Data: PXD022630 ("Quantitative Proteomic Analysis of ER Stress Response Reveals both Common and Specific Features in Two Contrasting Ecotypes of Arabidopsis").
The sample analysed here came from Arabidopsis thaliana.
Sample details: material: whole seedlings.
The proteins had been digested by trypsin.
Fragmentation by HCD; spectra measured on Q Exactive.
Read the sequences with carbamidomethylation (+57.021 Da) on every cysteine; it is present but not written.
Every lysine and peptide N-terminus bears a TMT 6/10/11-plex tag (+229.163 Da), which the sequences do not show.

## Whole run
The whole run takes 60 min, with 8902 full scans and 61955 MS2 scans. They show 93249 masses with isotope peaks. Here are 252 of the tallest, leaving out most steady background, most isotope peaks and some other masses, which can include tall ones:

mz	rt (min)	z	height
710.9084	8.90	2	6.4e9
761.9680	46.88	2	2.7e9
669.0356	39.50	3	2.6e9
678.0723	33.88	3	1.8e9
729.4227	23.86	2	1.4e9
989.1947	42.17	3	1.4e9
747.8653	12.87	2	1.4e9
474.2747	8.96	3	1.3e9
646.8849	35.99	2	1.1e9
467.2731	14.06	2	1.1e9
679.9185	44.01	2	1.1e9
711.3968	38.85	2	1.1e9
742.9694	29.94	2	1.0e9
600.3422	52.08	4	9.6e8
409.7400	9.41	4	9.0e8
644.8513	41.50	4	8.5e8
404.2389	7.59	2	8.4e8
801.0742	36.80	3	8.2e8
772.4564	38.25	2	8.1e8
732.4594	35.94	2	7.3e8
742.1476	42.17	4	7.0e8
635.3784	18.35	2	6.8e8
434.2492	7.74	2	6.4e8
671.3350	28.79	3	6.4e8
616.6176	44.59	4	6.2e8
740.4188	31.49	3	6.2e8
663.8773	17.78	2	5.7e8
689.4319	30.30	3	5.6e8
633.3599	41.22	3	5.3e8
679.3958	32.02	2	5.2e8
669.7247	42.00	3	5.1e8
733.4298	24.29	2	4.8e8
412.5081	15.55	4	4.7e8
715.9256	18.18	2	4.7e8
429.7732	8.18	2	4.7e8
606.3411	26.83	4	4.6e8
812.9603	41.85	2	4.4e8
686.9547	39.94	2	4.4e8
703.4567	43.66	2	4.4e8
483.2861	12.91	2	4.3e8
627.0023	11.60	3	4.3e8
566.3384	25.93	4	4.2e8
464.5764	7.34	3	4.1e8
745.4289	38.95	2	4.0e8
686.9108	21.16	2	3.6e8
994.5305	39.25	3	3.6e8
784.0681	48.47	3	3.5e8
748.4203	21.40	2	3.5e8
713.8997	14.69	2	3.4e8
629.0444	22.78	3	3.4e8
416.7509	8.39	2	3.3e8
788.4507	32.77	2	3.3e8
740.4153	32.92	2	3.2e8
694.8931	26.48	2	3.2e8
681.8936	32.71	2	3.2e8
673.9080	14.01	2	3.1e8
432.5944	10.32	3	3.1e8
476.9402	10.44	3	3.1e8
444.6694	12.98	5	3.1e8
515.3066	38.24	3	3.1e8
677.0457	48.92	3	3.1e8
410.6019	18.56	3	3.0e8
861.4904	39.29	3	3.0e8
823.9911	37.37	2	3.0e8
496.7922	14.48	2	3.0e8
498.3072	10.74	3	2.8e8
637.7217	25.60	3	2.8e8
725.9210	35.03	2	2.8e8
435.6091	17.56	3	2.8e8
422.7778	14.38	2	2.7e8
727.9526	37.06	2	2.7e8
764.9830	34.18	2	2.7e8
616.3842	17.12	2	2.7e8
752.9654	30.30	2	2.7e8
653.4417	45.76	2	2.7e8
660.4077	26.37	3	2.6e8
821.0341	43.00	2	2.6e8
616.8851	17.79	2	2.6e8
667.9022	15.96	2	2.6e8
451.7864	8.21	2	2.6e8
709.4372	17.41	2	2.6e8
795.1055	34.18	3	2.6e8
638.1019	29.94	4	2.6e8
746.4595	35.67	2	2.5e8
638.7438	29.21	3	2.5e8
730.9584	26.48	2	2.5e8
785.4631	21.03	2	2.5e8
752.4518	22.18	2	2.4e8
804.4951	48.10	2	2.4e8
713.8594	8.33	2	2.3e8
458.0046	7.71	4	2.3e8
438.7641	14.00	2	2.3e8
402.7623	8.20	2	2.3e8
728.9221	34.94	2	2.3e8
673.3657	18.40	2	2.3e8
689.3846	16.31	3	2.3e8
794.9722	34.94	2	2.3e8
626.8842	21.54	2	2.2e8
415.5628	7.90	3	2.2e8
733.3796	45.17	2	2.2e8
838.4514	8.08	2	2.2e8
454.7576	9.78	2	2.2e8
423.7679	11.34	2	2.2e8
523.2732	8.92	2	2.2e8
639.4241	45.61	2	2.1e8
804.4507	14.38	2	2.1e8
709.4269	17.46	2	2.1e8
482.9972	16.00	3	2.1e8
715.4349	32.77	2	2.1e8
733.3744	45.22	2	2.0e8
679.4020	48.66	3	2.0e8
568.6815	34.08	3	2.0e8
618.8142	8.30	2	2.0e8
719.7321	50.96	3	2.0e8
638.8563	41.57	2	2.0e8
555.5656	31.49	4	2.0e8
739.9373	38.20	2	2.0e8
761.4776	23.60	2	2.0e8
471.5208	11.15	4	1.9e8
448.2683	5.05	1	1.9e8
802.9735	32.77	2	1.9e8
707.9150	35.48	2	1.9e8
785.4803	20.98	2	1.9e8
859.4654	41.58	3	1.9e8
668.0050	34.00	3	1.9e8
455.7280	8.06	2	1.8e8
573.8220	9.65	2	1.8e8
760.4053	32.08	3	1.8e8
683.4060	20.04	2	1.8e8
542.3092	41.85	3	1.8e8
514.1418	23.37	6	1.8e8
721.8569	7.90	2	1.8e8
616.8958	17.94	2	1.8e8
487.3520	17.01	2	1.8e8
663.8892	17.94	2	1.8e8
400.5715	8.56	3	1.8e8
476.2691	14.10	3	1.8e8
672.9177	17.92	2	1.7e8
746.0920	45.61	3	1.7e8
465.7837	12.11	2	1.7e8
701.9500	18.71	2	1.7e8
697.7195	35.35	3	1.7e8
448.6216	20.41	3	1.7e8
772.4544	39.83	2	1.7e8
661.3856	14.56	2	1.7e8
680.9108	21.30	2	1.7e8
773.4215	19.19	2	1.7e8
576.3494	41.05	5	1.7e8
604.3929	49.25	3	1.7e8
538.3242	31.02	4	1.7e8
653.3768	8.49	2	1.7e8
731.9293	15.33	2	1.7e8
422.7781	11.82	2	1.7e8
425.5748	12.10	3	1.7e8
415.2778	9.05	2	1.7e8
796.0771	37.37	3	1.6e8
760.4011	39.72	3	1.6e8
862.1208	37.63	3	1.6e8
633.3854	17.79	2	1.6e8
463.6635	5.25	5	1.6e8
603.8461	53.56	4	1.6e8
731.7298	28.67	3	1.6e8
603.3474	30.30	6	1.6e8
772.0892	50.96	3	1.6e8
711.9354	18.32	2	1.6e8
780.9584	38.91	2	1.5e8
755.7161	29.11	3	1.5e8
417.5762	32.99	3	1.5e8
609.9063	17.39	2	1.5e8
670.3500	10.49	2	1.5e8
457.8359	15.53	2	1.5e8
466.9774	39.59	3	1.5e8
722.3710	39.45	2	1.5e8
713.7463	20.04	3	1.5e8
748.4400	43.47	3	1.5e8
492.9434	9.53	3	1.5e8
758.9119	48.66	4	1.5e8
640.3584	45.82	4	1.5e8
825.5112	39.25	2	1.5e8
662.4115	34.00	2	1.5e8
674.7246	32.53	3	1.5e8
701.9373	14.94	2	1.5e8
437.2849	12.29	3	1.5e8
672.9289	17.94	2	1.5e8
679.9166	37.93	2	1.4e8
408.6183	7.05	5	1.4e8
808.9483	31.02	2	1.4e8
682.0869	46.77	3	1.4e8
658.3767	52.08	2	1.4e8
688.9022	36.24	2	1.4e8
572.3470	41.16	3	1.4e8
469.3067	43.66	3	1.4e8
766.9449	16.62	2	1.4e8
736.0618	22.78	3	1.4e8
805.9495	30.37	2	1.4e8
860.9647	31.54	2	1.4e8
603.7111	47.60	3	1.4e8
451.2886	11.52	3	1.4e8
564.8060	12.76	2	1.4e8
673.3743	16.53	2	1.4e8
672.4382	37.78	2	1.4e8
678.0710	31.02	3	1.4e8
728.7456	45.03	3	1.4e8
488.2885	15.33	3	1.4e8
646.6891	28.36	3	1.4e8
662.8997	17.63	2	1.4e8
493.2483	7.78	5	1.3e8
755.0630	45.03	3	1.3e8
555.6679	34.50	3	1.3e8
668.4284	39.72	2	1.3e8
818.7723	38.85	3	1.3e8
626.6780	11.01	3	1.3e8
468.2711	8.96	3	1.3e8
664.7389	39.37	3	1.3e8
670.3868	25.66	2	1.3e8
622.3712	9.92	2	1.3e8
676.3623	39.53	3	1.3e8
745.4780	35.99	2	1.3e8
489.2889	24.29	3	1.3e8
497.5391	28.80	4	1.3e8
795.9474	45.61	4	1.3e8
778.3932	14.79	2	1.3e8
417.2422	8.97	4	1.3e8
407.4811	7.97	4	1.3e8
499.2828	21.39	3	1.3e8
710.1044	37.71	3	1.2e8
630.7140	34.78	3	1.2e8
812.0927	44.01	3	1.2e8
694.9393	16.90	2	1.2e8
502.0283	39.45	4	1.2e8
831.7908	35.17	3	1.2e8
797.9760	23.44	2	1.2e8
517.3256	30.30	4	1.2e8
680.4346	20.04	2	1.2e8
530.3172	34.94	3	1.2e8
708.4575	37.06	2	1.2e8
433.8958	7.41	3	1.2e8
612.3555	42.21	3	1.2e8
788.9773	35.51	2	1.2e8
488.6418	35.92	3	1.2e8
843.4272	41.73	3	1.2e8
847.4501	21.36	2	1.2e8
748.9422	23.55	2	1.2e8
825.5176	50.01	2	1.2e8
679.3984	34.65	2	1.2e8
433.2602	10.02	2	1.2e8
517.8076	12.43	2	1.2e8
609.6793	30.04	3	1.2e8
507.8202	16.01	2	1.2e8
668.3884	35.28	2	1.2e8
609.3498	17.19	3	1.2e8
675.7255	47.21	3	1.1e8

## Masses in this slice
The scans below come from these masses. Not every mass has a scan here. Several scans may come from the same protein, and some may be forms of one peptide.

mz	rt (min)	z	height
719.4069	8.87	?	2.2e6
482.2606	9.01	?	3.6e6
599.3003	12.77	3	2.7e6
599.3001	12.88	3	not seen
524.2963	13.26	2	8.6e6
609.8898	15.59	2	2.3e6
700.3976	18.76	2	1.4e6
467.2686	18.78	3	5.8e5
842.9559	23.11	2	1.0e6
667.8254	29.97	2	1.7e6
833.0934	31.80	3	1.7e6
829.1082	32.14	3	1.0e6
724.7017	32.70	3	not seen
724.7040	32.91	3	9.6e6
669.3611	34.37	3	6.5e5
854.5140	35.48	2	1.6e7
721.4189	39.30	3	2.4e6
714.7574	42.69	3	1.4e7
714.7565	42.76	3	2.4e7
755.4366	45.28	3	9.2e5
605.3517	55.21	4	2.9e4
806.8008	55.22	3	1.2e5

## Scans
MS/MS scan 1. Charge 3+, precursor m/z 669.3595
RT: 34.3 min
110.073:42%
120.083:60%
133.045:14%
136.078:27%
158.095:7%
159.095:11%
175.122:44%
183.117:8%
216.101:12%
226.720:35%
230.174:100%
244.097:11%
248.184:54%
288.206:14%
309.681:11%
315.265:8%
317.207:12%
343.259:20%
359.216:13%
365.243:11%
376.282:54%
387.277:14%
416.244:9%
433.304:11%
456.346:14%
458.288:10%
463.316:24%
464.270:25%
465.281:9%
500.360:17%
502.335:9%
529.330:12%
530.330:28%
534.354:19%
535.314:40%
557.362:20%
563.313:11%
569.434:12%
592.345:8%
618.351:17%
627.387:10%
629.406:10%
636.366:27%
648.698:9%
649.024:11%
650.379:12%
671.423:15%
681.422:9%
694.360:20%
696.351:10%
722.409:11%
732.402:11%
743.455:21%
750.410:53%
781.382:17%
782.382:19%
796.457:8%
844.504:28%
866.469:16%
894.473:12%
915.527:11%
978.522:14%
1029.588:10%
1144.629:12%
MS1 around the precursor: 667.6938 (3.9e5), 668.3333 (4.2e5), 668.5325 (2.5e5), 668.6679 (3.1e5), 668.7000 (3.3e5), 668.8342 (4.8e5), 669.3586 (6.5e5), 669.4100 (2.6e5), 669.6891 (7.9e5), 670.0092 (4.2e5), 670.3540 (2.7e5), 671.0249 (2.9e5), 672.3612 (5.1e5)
Best hit: EGFMSITSQDFASK - 99%
Protein: DNAJ heat shock N-terminal domain-containing protein (At1g18700, A0A1P8AM23)
Ions assigned:
  230.174 cleaved tag
  120.083 imm. F
  376.282 y_1
  535.314 a_3
  463.316 y_2
  694.360 b_4
  534.354 y_3
  781.382 b_5
  866.469 a_6
  359.216 b_1
  894.473 b_6
  563.313 b_3
  416.244 b_2
  681.422 y_4
  796.457 y_5
Looks chimeric with: SFATNLDNATNELVIR (3+, m/z 669.71): y_1 175.122, y_2 288.206, y_3 387.277, y_4 500.360, y_5 629.406, b_4 636.366, y_6 743.455, b_5 750.410, y_7 844.504, b_7 978.522, y_9 1029.588, y_10 1144.629

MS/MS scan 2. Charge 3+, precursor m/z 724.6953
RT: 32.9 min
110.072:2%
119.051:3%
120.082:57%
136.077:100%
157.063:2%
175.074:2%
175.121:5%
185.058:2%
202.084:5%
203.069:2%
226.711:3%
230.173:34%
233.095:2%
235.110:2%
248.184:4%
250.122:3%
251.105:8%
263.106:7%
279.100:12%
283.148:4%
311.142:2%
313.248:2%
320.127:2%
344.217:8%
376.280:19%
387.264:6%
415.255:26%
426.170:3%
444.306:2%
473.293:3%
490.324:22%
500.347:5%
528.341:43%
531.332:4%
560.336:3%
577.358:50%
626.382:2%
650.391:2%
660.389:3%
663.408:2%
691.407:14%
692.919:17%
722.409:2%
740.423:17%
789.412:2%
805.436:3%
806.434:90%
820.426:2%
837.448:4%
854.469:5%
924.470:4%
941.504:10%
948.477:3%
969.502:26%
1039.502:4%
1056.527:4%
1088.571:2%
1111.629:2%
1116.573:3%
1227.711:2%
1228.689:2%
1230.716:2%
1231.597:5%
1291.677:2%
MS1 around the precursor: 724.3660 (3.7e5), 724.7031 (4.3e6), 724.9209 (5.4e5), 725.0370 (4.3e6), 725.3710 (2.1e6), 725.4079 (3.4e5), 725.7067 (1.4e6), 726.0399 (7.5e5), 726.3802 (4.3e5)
Best hit: NAIYDYFDSNYSNK - 90%
Protein: Phenylalanine--tRNA ligase, chloroplastic/mitochondrial (At3g58140, Q94K73)
Ions assigned:
  136.077 imm. Y
  806.434 b_5
  120.082 imm. F
  577.358 y_3
  528.341 b_3
  230.173 cleaved tag
  415.255 b_2
  969.502 b_6
  490.324 y_2
  376.280 y_1
  740.423 y_4
  691.407 b_4
  279.100 YD internal
  941.504 y_6
  251.105 YS internal
  344.217 b_1
  263.106 FD internal
  387.264 a_2
  854.469 y_5
  1231.597 b_8
  202.084 SN internal
  500.347 a_3
  1056.527 y_7
  283.148 YF-CO internal
  837.448 y_5-NH3
  924.470 y_6-NH3
  1039.502 y_7-NH3
  1116.573 b_7
  473.293 y_2-NH3
  426.170 DYF internal
  560.336 y_3-NH3
  235.110 FD-CO internal
  1088.571 a_7
  663.408 a_4
  233.095 YS-H2O internal
  175.074 DS-CO internal
  789.412 b_5-NH3
  311.142 YF internal
  185.058 DS-H2O internal
  203.069 DS internal
  722.409 y_4-H2O

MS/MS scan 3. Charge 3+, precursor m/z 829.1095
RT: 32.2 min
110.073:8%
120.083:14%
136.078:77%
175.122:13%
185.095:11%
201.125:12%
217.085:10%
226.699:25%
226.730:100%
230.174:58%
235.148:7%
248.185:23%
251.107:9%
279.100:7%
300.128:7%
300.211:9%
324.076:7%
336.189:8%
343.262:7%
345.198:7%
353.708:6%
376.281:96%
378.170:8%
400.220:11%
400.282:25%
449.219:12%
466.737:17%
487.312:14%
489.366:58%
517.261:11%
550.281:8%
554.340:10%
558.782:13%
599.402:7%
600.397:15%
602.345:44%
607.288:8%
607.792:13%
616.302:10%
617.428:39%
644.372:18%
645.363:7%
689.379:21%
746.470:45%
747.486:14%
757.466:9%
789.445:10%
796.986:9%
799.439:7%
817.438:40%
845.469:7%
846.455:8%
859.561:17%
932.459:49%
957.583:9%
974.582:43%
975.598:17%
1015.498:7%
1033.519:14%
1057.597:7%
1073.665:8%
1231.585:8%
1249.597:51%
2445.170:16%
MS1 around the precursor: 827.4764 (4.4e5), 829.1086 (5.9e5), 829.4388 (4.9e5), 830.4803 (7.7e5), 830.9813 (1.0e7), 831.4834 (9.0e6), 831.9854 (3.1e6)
Best hit: AVSDSQDTTDYVDLEQLK - 99%
Protein: DUF7725 domain-containing protein (At5g53620, A0A178UAS7)
Ions assigned:
  376.281 y_1
  136.078 imm. Y
  489.366 y_2
  230.174 cleaved tag
  1249.597 b_10
  932.459 b_7
  746.470 y_4
  602.345 b_4
  974.582 y_6
  817.438 b_6
  617.428 y_3
  400.282 b_2
  689.379 b_5
  975.598 y_6 iso1
  859.561 y_5
  600.397 y_3-NH3
  1033.519 b_8
  487.312 b_3
  747.486 y_4 iso1
  217.085 DT internal
  789.445 a_6
  251.107 DY-CO internal
  378.170 DYV internal
  1073.665 y_7
  1231.585 b_10-H2O
  799.439 b_6-H2O
  279.100 DY internal
  1015.498 b_8-H2O

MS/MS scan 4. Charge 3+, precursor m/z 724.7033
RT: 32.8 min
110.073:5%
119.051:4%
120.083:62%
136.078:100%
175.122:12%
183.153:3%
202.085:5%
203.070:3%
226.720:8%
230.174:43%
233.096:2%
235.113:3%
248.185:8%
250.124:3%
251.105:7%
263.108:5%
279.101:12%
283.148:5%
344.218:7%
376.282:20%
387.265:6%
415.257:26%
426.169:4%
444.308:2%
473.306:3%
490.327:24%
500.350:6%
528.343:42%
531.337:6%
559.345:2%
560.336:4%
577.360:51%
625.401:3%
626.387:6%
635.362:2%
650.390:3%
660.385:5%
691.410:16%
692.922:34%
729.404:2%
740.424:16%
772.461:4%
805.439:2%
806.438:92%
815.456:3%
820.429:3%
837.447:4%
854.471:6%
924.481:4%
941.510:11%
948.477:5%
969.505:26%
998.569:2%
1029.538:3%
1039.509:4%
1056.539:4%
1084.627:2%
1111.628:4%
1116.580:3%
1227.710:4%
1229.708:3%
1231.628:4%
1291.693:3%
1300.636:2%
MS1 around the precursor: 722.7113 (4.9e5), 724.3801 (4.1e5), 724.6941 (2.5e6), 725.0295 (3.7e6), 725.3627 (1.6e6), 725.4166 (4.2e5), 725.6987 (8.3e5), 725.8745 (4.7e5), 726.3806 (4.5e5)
The same precursor as scan 2 and at about the same time. Shared peaks include scan 2's b_7, y_1, y_2, y_3, y_4, y_5, y_6 and y_7.
Best hit: NAIYDYFDSNYSNK - 99%
Protein: Phenylalanine--tRNA ligase, chloroplastic/mitochondrial (At3g58140, Q94K73)
Ions assigned:
  136.078 imm. Y
  806.438 b_5
  120.083 imm. F
  577.360 y_3
  230.174 cleaved tag
  528.343 b_3
  969.505 b_6
  415.257 b_2
  490.327 y_2
  376.282 y_1
  740.424 y_4
  691.410 b_4
  279.101 YD internal
  941.510 y_6
  344.218 b_1
  251.105 YS internal
  500.350 a_3
  854.471 y_5
  387.265 a_2
  202.085 SN internal
  263.108 FD internal
  1039.509 y_7-NH3
  426.169 DYF internal
  1056.539 y_7
  837.447 y_5-NH3
  560.336 y_3-NH3
  924.481 y_6-NH3
  203.070 DS internal
  1116.580 b_7
  235.113 FD-CO internal
  233.096 YS-H2O internal
  559.345 y_3-H2O
  1300.636 b_9-H2O

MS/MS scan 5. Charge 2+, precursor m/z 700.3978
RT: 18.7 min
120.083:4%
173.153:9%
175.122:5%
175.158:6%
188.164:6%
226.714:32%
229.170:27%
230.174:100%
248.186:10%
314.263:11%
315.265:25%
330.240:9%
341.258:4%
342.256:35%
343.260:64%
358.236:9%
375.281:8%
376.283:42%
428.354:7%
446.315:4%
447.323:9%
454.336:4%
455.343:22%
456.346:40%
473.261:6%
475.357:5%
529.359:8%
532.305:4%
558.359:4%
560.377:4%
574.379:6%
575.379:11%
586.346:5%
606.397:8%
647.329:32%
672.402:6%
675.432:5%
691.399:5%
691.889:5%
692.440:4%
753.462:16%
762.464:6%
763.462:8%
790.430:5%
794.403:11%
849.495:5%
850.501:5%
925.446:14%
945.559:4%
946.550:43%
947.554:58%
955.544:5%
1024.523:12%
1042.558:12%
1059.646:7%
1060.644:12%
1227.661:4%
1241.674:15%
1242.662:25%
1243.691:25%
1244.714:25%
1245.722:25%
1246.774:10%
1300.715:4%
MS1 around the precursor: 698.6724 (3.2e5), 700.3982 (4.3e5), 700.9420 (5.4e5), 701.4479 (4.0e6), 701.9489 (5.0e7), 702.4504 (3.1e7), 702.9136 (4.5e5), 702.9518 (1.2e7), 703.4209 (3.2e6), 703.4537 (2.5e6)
Best hit: QSSDFMVK - 99%
Protein: DUF7725 domain-containing protein (At5g53620, A0A178UAS7)
Ions assigned:
  230.174 cleaved tag
  376.283 y_1
  647.329 b_4
  753.462 y_4
  925.446 b_6
  1042.558 y_7
  1024.523 b_7
  794.403 b_5
  330.240 a_1
  358.236 b_1
  606.397 y_3
  691.889 precursor-NH3++
  850.501 y_5-H2O
  955.544 y_6
  475.357 y_2
  691.399 precursor-H2O++
  120.083 imm. F
  532.305 b_3

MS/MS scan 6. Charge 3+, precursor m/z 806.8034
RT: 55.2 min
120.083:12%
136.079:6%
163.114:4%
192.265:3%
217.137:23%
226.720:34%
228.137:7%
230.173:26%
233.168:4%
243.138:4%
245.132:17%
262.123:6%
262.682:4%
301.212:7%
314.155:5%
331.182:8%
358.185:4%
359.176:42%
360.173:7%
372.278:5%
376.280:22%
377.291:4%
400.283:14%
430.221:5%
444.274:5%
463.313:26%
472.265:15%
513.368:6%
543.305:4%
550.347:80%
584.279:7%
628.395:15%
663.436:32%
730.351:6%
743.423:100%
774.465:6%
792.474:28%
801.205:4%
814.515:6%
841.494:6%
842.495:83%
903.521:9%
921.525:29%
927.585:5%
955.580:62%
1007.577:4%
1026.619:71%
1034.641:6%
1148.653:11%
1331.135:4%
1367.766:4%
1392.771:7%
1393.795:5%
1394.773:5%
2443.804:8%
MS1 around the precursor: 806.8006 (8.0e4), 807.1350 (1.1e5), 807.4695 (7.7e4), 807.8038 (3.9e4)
Best hit: AVIDDVLAPFNLEEISSK - 99%
Protein: MA3 DOMAIN-CONTAINING TRANSLATION REGULATORY FACTOR 3 (MRF3, Q8W4Q4)
Ions assigned:
  743.423 b_5
  842.495 b_6
  550.347 y_3
  1026.619 b_8
  955.580 b_7
  359.176 PFN internal
  663.436 y_4
  921.525 y_6
  792.474 y_5
  463.313 y_2
  230.173 cleaved tag
  217.137 PF-CO internal
  376.280 y_1
  245.132 PF internal
  628.395 b_4
  472.265 PFNL internal
  400.283 b_2
  120.083 imm. F
  1148.653 y_8
  903.521 y_6-H2O
  228.137 NL internal
  301.212 b_1
  1392.771 y_10
  513.368 b_3
  262.123 FN internal
  730.351 PFNLEE internal
  774.465 y_5-H2O
  927.585 a_7
  1393.795 y_10 iso1
  430.221 APFN internal
  243.138 LE internal
  1367.766 b_11-NH3

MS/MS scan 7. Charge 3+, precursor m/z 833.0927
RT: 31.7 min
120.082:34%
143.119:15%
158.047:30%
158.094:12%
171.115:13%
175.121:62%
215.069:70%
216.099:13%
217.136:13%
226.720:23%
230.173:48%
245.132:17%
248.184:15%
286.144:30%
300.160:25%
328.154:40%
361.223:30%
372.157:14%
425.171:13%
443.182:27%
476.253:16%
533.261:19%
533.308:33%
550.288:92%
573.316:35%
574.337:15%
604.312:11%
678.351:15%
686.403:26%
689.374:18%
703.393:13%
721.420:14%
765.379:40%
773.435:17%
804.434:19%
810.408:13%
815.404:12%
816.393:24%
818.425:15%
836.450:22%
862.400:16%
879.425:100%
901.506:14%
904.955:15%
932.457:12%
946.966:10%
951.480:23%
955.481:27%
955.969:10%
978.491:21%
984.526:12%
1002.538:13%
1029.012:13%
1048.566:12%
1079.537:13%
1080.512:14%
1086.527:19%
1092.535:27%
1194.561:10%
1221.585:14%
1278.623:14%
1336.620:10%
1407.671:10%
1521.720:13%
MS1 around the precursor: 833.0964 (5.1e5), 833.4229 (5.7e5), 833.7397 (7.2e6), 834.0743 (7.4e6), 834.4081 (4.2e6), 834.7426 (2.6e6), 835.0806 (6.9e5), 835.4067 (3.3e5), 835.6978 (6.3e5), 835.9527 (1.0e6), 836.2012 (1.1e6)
Best hit: VDEISQTIDSDNFTVQN(deam)SVR - 98%
Protein: Probable plastid-lipid-associated protein 2, chloroplastic (PAP2, O49629)
Ions assigned:
  175.121 y_1
  230.173 cleaved tag
  573.316 b_3
  120.082 imm. F
  361.223 y_3
  686.403 b_4
  804.434 y_7
  773.435 b_5
  476.253 y_4
  901.506 b_6
  1002.538 b_7
  703.393 y_6
  984.526 b_7-H2O
  158.094 y_1-NH3
  604.312 y_5

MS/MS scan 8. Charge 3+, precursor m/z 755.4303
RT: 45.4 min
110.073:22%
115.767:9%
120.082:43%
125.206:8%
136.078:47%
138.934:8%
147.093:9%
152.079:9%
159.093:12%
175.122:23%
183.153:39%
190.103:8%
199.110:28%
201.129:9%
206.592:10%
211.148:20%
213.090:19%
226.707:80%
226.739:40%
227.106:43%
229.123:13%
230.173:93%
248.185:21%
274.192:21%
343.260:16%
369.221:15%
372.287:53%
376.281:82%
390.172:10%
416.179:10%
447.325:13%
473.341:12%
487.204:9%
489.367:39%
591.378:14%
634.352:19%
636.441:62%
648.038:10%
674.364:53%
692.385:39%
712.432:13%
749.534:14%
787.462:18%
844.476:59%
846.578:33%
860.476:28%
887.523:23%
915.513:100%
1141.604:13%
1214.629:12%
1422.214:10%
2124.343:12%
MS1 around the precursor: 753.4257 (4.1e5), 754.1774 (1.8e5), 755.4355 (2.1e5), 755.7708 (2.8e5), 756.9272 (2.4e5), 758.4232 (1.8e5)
Best hit: SLEDLGAPEYNPIFLK - 99%
Protein: MA3 DOMAIN-CONTAINING TRANSLATION REGULATORY FACTOR 3 (MRF3, Q8W4Q4)
Ions assigned:
  915.513 b_7
  230.173 cleaved tag
  376.281 y_1
  636.441 y_3
  844.476 b_6
  674.364 b_4
  136.078 imm. Y
  120.082 imm. F
  489.367 y_2
  846.578 y_5
  887.523 a_7
  787.462 b_5
  749.534 y_4
  1141.604 b_9
  390.172 PEY internal

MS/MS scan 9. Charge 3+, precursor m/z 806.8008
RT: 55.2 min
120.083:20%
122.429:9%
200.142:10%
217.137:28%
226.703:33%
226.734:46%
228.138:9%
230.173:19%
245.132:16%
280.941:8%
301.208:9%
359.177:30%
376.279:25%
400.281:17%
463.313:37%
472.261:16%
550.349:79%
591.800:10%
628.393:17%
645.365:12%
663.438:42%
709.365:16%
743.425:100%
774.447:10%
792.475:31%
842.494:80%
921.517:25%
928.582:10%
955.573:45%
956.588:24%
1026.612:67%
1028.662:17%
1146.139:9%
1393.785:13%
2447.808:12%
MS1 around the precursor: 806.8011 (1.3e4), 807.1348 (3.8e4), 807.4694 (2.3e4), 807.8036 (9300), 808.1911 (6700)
The same precursor as scan 6 and at about the same time. Recurring here: scan 6's b_7, b_8, y_1, y_2, y_3, y_4, y_5 and y_6.
Best hit: AVIDDVLAPFNLEEISSK - 99%
Protein: MA3 DOMAIN-CONTAINING TRANSLATION REGULATORY FACTOR 3 (MRF3, Q8W4Q4)
Ions assigned:
  743.425 b_5
  842.494 b_6
  550.349 y_3
  1026.612 b_8
  955.573 b_7
  663.438 y_4
  463.313 y_2
  792.475 y_5
  359.177 PFN internal
  217.137 PF-CO internal
  921.517 y_6
  376.279 y_1
  956.588 b_7 iso1
  120.083 imm. F
  230.173 cleaved tag
  628.393 b_4
  400.281 b_2
  245.132 PF internal
  472.261 PFNL internal
  200.142 NL-CO internal
  228.138 NL internal
  301.208 b_1

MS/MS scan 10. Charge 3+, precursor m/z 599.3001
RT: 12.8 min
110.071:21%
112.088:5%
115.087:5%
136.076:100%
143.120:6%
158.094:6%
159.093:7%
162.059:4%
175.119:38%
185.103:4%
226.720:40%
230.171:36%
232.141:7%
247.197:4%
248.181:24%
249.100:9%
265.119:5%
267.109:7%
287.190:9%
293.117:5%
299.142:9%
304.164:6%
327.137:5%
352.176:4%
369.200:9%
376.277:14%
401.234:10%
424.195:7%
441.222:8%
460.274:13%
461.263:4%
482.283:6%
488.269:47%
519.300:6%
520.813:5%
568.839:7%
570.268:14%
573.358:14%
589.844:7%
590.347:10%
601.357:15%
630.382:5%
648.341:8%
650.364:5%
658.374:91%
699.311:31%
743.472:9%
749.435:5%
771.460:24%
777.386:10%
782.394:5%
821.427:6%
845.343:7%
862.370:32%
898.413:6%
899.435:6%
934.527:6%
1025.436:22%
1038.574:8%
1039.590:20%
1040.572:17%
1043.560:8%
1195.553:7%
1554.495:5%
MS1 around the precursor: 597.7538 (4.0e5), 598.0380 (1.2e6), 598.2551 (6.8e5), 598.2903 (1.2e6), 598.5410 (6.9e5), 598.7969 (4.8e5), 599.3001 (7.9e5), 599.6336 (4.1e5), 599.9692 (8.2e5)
Best hit: GNSIGIYYEEHER - 90%
Protein: hypothetical protein (AT9943_LOCUS5496, A0A7G2E7B3)
Ions assigned:
  136.076 imm. Y
  658.374 b_5
  488.269 b_3
  175.119 y_1
  230.171 cleaved tag
  862.370 y_6
  699.311 y_5
  771.460 b_6
  1025.436 y_7
  110.071 imm. H
  601.357 b_4
  573.358 a_4
  570.268 y_4
  460.274 a_3
  401.234 b_2
  299.142 YY-CO internal
  743.472 a_6
  249.100 EH-H2O internal
  287.190 b_1
  441.222 y_3
  845.343 y_6-NH3
  267.109 EH internal
  424.195 y_3-NH3
  1195.553 y_9
  304.164 y_2
  934.527 b_7
  158.094 y_1-NH3
  265.119 YE-CO internal
  327.137 YY internal
  112.088 imm. R-NH3
  630.382 a_5
  293.117 YE internal

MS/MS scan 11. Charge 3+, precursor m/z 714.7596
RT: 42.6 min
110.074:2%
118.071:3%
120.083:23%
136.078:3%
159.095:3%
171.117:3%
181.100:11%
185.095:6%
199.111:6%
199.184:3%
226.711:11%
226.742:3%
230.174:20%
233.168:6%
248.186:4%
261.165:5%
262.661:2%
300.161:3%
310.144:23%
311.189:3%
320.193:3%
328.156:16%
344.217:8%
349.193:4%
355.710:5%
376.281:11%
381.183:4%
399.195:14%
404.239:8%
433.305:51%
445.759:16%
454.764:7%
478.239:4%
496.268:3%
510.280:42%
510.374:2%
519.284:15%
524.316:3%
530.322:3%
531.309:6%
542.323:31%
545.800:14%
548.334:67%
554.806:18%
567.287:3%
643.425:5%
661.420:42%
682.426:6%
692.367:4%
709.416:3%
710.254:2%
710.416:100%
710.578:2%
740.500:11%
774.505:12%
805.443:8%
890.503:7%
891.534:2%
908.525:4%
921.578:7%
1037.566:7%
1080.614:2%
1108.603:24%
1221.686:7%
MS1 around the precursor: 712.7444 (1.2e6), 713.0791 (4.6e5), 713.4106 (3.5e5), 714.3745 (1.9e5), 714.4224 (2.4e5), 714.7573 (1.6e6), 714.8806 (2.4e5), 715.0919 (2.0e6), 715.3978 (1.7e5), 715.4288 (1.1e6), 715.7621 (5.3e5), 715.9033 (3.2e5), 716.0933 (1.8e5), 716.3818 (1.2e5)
Best hit: NPTPAPTEALFLLN(deam)GK - 99%
Protein: Probable plastid-lipid-associated protein 2, chloroplastic (PAP2, O49629)
Ions assigned:
  710.416 b_5
  548.334 y_3
  433.305 y_2
  661.420 y_4
  542.323 b_3
  1108.603 b_9
  310.144 PTE-H2O internal
  120.083 imm. F
  230.174 cleaved tag
  328.156 PTE internal
  399.195 APTE internal
  774.505 y_5
  181.100 PT-H2O internal
  376.281 y_1
  344.217 b_1
  1037.566 b_8
  921.578 y_6
  1221.686 b_10
  890.503 b_7-H2O
  199.111 PT internal
  682.426 a_5
  531.309 y_3-NH3
  233.168 LF-CO internal
  261.165 LF internal
  908.525 b_7
  524.316 b_3-H2O
  530.322 y_3-H2O
  171.117 PT-CO internal
  567.287 PAPTEA internal
  1080.614 a_9

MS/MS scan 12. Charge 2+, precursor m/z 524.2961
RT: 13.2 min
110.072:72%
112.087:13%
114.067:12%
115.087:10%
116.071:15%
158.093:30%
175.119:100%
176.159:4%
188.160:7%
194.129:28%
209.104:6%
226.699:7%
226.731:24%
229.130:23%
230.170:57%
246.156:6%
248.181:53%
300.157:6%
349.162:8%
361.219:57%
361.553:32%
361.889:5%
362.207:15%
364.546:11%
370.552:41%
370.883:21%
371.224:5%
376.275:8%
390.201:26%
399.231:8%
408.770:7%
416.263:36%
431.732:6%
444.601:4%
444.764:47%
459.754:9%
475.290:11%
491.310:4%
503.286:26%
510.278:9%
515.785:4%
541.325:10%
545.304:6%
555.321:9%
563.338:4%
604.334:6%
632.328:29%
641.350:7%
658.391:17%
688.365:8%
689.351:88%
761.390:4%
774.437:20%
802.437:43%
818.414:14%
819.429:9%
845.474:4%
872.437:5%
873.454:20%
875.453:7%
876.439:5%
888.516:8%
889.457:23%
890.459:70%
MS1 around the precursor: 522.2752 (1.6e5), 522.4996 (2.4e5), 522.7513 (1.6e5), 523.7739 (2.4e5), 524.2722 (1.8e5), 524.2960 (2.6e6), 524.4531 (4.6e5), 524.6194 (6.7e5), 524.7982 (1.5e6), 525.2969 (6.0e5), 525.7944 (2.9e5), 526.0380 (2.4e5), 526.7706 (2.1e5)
Best hit: CLEGLAR - 90%
Protein: Phenylalanine--tRNA ligase, chloroplastic/mitochondrial (At3g58140, Q94K73)
Ions assigned:
  175.119 y_1
  689.351 b_4
  230.170 cleaved tag
  802.437 b_5
  416.263 y_4
  158.093 y_1-NH3
  632.328 b_3
  390.201 b_1
  503.286 b_2
  229.130 y_2-NH3
  774.437 a_5
  658.391 y_6
  362.207 a_1
  112.087 imm. R-NH3
  475.290 a_2
  399.231 y_4-NH3
  604.334 a_3
  246.156 y_2
  545.304 y_5
  300.157 LEG internal
  515.785 precursor-NH3++

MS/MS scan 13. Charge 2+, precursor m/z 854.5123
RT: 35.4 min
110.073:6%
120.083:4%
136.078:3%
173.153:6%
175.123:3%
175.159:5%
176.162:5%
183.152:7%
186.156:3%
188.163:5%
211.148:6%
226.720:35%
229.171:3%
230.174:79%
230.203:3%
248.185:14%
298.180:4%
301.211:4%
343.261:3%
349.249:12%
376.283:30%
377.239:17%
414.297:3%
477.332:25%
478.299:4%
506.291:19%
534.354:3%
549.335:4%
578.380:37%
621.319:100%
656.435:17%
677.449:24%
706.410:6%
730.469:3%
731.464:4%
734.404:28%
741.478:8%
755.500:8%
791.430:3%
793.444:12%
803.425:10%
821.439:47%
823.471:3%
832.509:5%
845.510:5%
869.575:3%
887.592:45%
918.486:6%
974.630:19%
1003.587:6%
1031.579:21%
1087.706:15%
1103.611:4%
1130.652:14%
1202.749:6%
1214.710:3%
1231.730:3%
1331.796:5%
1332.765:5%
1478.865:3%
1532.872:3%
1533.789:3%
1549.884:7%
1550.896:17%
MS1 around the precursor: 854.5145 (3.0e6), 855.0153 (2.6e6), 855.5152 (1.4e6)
Best hit: FEDLSPIVTTK - 99%
Protein: Phenylalanine--tRNA ligase, chloroplastic/mitochondrial (At3g58140, Q94K73)
Ions assigned:
  621.319 b_3
  230.174 cleaved tag
  821.439 b_5
  887.592 y_6
  578.380 y_3
  376.283 y_1
  734.404 b_4
  477.332 y_2
  677.449 y_4
  1031.579 b_7
  506.291 b_2
  974.630 y_7
  377.239 b_1
  1087.706 y_8
  1130.652 b_8
  349.249 a_1
  793.444 a_5
  803.425 b_5-H2O
  183.152 PI-CO internal
  211.148 PI internal
  918.486 b_6
  1003.587 a_7
  1202.749 y_9
  706.410 a_4
  845.510 precursor-H2O++
  1332.765 b_10
  1331.796 y_10
  478.299 a_2
  120.083 imm. F
  298.180 LSP internal
  869.575 y_6-H2O

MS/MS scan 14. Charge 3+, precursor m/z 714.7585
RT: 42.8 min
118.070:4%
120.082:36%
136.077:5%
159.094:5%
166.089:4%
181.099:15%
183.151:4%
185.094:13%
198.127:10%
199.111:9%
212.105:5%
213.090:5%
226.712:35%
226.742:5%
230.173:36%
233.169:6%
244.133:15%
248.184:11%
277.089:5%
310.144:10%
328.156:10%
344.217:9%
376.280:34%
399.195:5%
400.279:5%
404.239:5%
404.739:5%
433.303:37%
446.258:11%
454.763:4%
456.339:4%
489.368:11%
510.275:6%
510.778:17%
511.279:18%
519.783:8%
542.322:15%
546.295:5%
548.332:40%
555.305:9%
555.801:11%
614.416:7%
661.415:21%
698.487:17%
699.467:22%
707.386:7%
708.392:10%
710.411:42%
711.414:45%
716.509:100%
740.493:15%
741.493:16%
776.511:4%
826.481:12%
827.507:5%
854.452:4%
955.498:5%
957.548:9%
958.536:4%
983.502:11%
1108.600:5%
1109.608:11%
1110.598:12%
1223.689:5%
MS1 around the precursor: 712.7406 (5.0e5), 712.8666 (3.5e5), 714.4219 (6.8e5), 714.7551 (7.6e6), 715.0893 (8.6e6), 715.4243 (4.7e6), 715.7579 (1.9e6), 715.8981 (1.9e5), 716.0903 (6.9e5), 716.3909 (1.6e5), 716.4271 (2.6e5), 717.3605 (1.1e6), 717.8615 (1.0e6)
The same precursor as scan 11 and at about the same time. The peaks in common include that scan's b_1, b_3, b_5, b_9, y_1, y_2, y_3 and y_4.
Best hit: NPTPAPTEALFLLN(deam)GK - 99%
Protein: Probable plastid-lipid-associated protein 2, chloroplastic (PAP2, O49629)
Ions assigned:
  710.411 b_5
  548.332 y_3
  433.303 y_2
  230.173 cleaved tag
  120.082 imm. F
  376.280 y_1
  661.415 y_4
  542.322 b_3
  310.144 PTE-H2O internal
  328.156 PTE internal
  344.217 b_1
  399.195 APTE internal
  1108.600 b_9

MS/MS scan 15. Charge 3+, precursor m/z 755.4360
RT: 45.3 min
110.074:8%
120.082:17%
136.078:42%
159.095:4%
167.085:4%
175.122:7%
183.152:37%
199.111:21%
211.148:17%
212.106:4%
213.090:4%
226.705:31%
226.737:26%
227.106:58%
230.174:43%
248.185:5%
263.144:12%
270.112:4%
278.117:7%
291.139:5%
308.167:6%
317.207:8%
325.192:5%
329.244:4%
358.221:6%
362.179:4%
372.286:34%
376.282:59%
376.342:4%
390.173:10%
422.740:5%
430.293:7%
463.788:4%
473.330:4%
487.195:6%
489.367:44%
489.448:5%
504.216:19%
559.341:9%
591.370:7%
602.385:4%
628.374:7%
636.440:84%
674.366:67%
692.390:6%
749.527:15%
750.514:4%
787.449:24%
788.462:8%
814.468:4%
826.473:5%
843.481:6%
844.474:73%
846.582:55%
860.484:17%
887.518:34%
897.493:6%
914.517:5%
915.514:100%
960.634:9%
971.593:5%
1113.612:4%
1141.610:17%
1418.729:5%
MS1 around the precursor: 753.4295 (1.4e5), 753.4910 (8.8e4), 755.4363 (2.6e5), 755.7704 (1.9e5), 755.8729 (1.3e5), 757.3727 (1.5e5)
Same precursor as scan 8 and at about the same time. Recurring here: scan 8's b_6, b_7, b_9, y_1, y_2, y_3, y_4 and y_5.
Best hit: SLEDLGAPEYNPIFLK - 99%
Protein: MA3 DOMAIN-CONTAINING TRANSLATION REGULATORY FACTOR 3 (MRF3, Q8W4Q4)
Ions assigned:
  915.514 b_7
  636.440 y_3
  844.474 b_6
  674.366 b_4
  376.282 y_1
  227.106 PE internal
  846.582 y_5
  489.367 y_2
  230.174 cleaved tag
  136.078 imm. Y
  183.152 PI-CO internal
  887.518 a_7
  787.449 b_5
  199.111 PE-CO internal
  504.216 PEYN internal
  211.148 PI internal
  1141.610 b_9
  120.082 imm. F
  749.527 y_4
  390.173 PEY internal
  559.341 b_3
  960.634 y_6
  317.207 b_1
  788.462 b_5 iso1
  430.293 b_2
  278.117 YN internal
  358.221 PIF internal
  897.493 b_7-H2O
  826.473 b_6-H2O
  325.192 NPI internal
  1418.729 b_11
  1113.612 a_9
  212.106 NP internal

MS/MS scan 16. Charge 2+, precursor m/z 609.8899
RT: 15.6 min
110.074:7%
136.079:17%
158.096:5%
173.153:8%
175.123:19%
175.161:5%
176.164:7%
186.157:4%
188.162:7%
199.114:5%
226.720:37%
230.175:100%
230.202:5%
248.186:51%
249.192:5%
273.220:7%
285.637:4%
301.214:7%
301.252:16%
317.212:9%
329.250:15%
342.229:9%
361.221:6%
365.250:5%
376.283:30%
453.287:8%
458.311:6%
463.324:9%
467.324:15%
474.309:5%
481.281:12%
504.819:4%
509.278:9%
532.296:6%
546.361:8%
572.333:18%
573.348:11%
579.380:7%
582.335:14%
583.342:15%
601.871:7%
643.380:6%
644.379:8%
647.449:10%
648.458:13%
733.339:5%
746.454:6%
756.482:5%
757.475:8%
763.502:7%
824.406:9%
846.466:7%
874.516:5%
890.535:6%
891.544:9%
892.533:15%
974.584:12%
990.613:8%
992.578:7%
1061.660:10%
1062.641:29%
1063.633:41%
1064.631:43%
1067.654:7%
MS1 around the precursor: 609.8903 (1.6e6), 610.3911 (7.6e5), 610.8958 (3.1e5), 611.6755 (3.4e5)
Best hit: VQDALSK - 90%
Protein: DNAJ heat shock N-terminal domain-containing protein (At1g18700, A0A1P8AM23)
Ions assigned:
  230.175 cleaved tag
  376.283 y_1
  572.333 b_3
  301.252 a_1
  329.250 b_1
  647.449 y_4
  463.324 y_2
  643.380 b_4
  890.535 y_6
  756.482 b_5

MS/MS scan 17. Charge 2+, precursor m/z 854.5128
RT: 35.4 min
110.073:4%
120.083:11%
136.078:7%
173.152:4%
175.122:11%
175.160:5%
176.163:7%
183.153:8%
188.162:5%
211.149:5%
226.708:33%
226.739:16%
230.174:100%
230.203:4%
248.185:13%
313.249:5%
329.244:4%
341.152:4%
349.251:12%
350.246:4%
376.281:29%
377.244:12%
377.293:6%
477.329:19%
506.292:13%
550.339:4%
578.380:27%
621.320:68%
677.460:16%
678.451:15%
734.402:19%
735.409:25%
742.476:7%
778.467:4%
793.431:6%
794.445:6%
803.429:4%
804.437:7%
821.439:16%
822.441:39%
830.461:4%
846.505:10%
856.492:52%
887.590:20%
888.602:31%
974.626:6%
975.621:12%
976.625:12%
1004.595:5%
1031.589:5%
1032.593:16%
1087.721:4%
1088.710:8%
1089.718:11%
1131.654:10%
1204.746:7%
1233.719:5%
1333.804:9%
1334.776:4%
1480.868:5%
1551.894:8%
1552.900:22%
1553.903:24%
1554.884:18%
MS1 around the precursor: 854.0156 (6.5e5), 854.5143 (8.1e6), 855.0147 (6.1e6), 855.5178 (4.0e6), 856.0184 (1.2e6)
Same precursor as scan 13 and at about the same time. Shared peaks include that scan's b_7, y_1, y_2, y_3, y_4, y_6, y_7 and y_8.
Best hit: FEDLSPIVTTK - 99%
Protein: Phenylalanine--tRNA ligase, chloroplastic/mitochondrial (At3g58140, Q94K73)
Ions assigned:
  230.174 cleaved tag
  621.320 b_3
  376.281 y_1
  578.380 y_3
  887.590 y_6
  477.329 y_2
  734.402 b_4
  821.439 b_5
  677.460 y_4
  506.292 b_2
  377.244 b_1
  349.251 a_1
  120.083 imm. F
  974.626 y_7
  1031.589 b_7
  803.429 b_5-H2O
  1087.721 y_8

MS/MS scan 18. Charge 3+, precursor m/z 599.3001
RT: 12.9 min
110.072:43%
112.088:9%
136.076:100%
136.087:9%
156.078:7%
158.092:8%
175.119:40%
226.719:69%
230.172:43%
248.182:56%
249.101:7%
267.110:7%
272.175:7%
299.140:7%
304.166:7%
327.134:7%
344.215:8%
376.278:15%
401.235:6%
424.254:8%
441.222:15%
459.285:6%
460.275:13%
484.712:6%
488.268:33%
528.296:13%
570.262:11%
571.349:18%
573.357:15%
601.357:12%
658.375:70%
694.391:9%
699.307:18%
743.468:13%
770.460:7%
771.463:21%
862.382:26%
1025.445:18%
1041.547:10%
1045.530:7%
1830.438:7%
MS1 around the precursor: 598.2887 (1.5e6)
Same precursor as scan 10 and at about the same time. Shared peaks include that scan's b_6, y_1, y_2, y_3, y_4, y_5, y_6 and y_7.
Best hit: GNSIGIYYEEHER - 90%
Protein: hypothetical protein (AT9943_LOCUS5496, A0A7G2E7B3)
Ions assigned:
  136.076 imm. Y
  658.375 b_5
  230.172 cleaved tag
  110.072 imm. H
  175.119 y_1
  488.268 b_3
  862.382 y_6
  771.463 b_6
  699.307 y_5
  1025.445 y_7
  573.357 a_4
  441.222 y_3
  460.275 a_3
  743.468 a_6
  601.357 b_4
  570.262 y_4
  112.088 imm. R-NH3
  158.092 y_1-NH3
  299.140 YY-CO internal
  249.101 EH-H2O internal
  267.110 EH internal
  327.134 YY internal
  304.166 y_2
  401.235 b_2

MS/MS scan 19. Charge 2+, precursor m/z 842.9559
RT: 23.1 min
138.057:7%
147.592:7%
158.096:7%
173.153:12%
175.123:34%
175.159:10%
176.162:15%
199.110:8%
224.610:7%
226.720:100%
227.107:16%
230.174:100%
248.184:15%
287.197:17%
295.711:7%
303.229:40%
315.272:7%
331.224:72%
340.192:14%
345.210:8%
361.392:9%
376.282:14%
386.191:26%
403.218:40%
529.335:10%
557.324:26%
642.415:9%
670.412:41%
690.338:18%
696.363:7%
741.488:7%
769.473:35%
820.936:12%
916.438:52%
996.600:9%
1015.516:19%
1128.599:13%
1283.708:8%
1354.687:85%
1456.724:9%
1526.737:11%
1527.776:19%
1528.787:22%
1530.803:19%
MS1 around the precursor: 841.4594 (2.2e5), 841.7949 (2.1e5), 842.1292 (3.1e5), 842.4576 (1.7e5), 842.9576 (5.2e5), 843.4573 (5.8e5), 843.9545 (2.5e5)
Best hit: TPELVPESAEPMR - 99%
Protein: DNAJ heat shock N-terminal domain-containing protein (At1g18700, A0A1P8AM23)
Ions assigned:
  230.174 cleaved tag
  1354.687 y_12
  331.224 b_1
  916.438 y_8
  670.412 b_4
  303.229 a_1
  403.218 y_3
  769.473 b_5
  175.123 y_1
  557.324 b_3
  386.191 y_3-NH3
  1015.516 y_9
  690.338 y_6
  227.107 PE internal
  340.192 PEL internal
  1128.599 y_10
  529.335 a_3
  642.415 a_4
  199.110 PE-CO internal
  741.488 a_5
  158.096 y_1-NH3

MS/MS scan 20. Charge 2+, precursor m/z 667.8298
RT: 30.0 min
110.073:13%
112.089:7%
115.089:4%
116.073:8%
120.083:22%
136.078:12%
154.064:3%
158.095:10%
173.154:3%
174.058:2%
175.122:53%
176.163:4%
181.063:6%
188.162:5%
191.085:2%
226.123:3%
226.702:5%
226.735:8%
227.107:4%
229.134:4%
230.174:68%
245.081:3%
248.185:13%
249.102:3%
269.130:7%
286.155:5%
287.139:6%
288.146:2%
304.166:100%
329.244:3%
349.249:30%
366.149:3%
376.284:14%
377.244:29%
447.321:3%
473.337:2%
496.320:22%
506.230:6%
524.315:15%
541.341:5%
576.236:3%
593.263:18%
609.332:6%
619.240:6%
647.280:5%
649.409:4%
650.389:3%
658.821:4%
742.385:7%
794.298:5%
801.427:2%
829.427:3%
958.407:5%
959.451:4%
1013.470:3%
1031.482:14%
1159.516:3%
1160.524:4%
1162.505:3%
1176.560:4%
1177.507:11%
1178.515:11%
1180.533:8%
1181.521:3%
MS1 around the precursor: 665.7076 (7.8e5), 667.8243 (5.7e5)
Best hit: FFW(diox)SSDER - 90%
Protein: Phenylalanine--tRNA ligase, chloroplastic/mitochondrial (At3g58140, Q94K73)
Ions assigned:
  304.166 y_2
  230.174 cleaved tag
  175.122 y_1
  349.249 a_1
  377.244 b_1
  496.320 a_2
  120.083 imm. F
  593.263 y_5
  524.315 b_2
  1031.482 b_6
  158.095 y_1-NH3
  112.089 imm. R-NH3
  742.385 b_3
  287.139 y_2-NH3
  506.230 y_4
  286.155 y_2-H2O
  958.407 y_7
  1160.524 b_7
  658.821 precursor-H2O++
  245.081 DE internal
  366.149 FW(diox) internal
  829.427 b_4
  1013.470 b_6-H2O
  576.236 y_5-NH3
  801.427 a_4
  288.146 y_2-NH3 iso1

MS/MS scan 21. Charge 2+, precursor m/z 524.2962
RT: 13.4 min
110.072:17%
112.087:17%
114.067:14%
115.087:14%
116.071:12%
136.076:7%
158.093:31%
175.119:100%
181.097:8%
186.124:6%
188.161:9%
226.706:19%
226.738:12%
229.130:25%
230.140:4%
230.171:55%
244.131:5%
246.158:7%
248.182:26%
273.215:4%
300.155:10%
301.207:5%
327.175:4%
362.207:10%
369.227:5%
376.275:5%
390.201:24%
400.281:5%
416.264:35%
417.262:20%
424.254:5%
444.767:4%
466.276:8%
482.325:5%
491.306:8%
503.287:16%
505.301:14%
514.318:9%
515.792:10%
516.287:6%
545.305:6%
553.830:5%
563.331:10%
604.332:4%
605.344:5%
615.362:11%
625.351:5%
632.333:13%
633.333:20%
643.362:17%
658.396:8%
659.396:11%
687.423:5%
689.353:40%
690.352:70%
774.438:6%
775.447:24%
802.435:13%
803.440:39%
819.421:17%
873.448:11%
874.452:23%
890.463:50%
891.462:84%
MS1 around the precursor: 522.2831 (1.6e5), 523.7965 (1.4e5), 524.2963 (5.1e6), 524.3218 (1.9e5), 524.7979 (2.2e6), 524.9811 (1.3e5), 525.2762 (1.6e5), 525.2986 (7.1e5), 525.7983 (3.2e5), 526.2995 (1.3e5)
The same precursor as scan 12 and at about the same time. The peaks in common include scan 12's b_3, b_4, b_5, y_1, y_2, y_4, y_5 and y_6.
Best hit: CLEGLAR - 90%
Protein: Phenylalanine--tRNA ligase, chloroplastic/mitochondrial (At3g58140, Q94K73)
Ions assigned:
  175.119 y_1
  230.171 cleaved tag
  689.353 b_4
  416.264 y_4
  158.093 y_1-NH3
  229.130 y_2-NH3
  390.201 b_1
  417.262 y_4 iso1
  112.087 imm. R-NH3
  503.287 b_2
  802.435 b_5
  632.333 b_3
  300.155 LEG internal
  362.207 a_1
  515.792 precursor-NH3++
  658.396 y_6
  246.158 y_2
  774.438 a_5
  516.287 precursor-NH3++ iso1
  545.305 y_5
  604.332 a_3

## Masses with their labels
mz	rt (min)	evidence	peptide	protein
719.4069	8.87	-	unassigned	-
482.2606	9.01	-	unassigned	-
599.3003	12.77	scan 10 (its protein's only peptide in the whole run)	GNSIGIYYEEHER	hypothetical protein (A0A7G2E7B3) (rests on one peptide)
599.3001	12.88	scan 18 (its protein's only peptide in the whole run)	GNSIGIYYEEHER	hypothetical protein (A0A7G2E7B3) (rests on one peptide)
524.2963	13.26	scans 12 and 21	CLEGLAR	At3g58140
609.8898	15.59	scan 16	VQDALSK	DNAJ heat shock N-terminal domain-containing protein (A0A1P8AM23)
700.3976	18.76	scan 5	QSSDFMVK	DUF7725 domain-containing protein (A0A178UAS7)
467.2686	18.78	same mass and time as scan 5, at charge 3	QSSDFMVK	DUF7725 domain-containing protein (A0A178UAS7)
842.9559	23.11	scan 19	TPELVPESAEPMR	DNAJ heat shock N-terminal domain-containing protein (A0A1P8AM23)
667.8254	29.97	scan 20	FFW(diox)SSDER	At3g58140
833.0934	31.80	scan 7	VDEISQTIDSDNFTVQN(deam)SVR	PAP2
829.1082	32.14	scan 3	AVSDSQDTTDYVDLEQLK	DUF7725 domain-containing protein (A0A178UAS7)
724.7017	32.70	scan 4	NAIYDYFDSNYSNK	At3g58140
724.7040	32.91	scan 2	NAIYDYFDSNYSNK	At3g58140
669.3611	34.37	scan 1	EGFMSITSQDFASK	DNAJ heat shock N-terminal domain-containing protein (A0A1P8AM23)
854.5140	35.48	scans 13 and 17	FEDLSPIVTTK	At3g58140
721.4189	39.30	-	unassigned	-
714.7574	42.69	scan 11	NPTPAPTEALFLLN(deam)GK	PAP2
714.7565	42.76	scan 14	NPTPAPTEALFLLN(deam)GK	PAP2
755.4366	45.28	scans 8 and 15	SLEDLGAPEYNPIFLK	MRF3
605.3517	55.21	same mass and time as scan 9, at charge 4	AVIDDVLAPFNLEEISSK	MRF3
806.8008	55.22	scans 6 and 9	AVIDDVLAPFNLEEISSK	MRF3

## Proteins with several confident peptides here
- Scans 1, 16 and 19: 3 peptides of DNAJ heat shock N-terminal domain-containing protein (At1g18700, A0A1P8AM23). These scans cover residues 181-194, 464-470 and 610-622 of its 738 residues.
- Scans 2, 4, 12, 13, 17, 20 and 21: 4 peptides of Phenylalanine--tRNA ligase, chloroplastic/mitochondrial (At3g58140, Q94K73). These scans cover residues 102-115, 119-129, 229-235 and 313-320 of its 429 residues.
- Scans 3 and 5: 2 peptides of DUF7725 domain-containing protein (At5g53620, A0A178UAS7). These scans cover residues 31-48 and 670-677 of its 682 residues.
- Scans 6, 8, 9 and 15: 2 peptides of MA3 DOMAIN-CONTAINING TRANSLATION REGULATORY FACTOR 3 (MRF3, Q8W4Q4). These scans cover residues 438-453 and 519-536 of its 702 residues.
- Scans 7, 11 and 14: 2 peptides of Probable plastid-lipid-associated protein 2, chloroplastic (PAP2, O49629). These scans cover residues 122-137 and 162-181 of its 310 residues.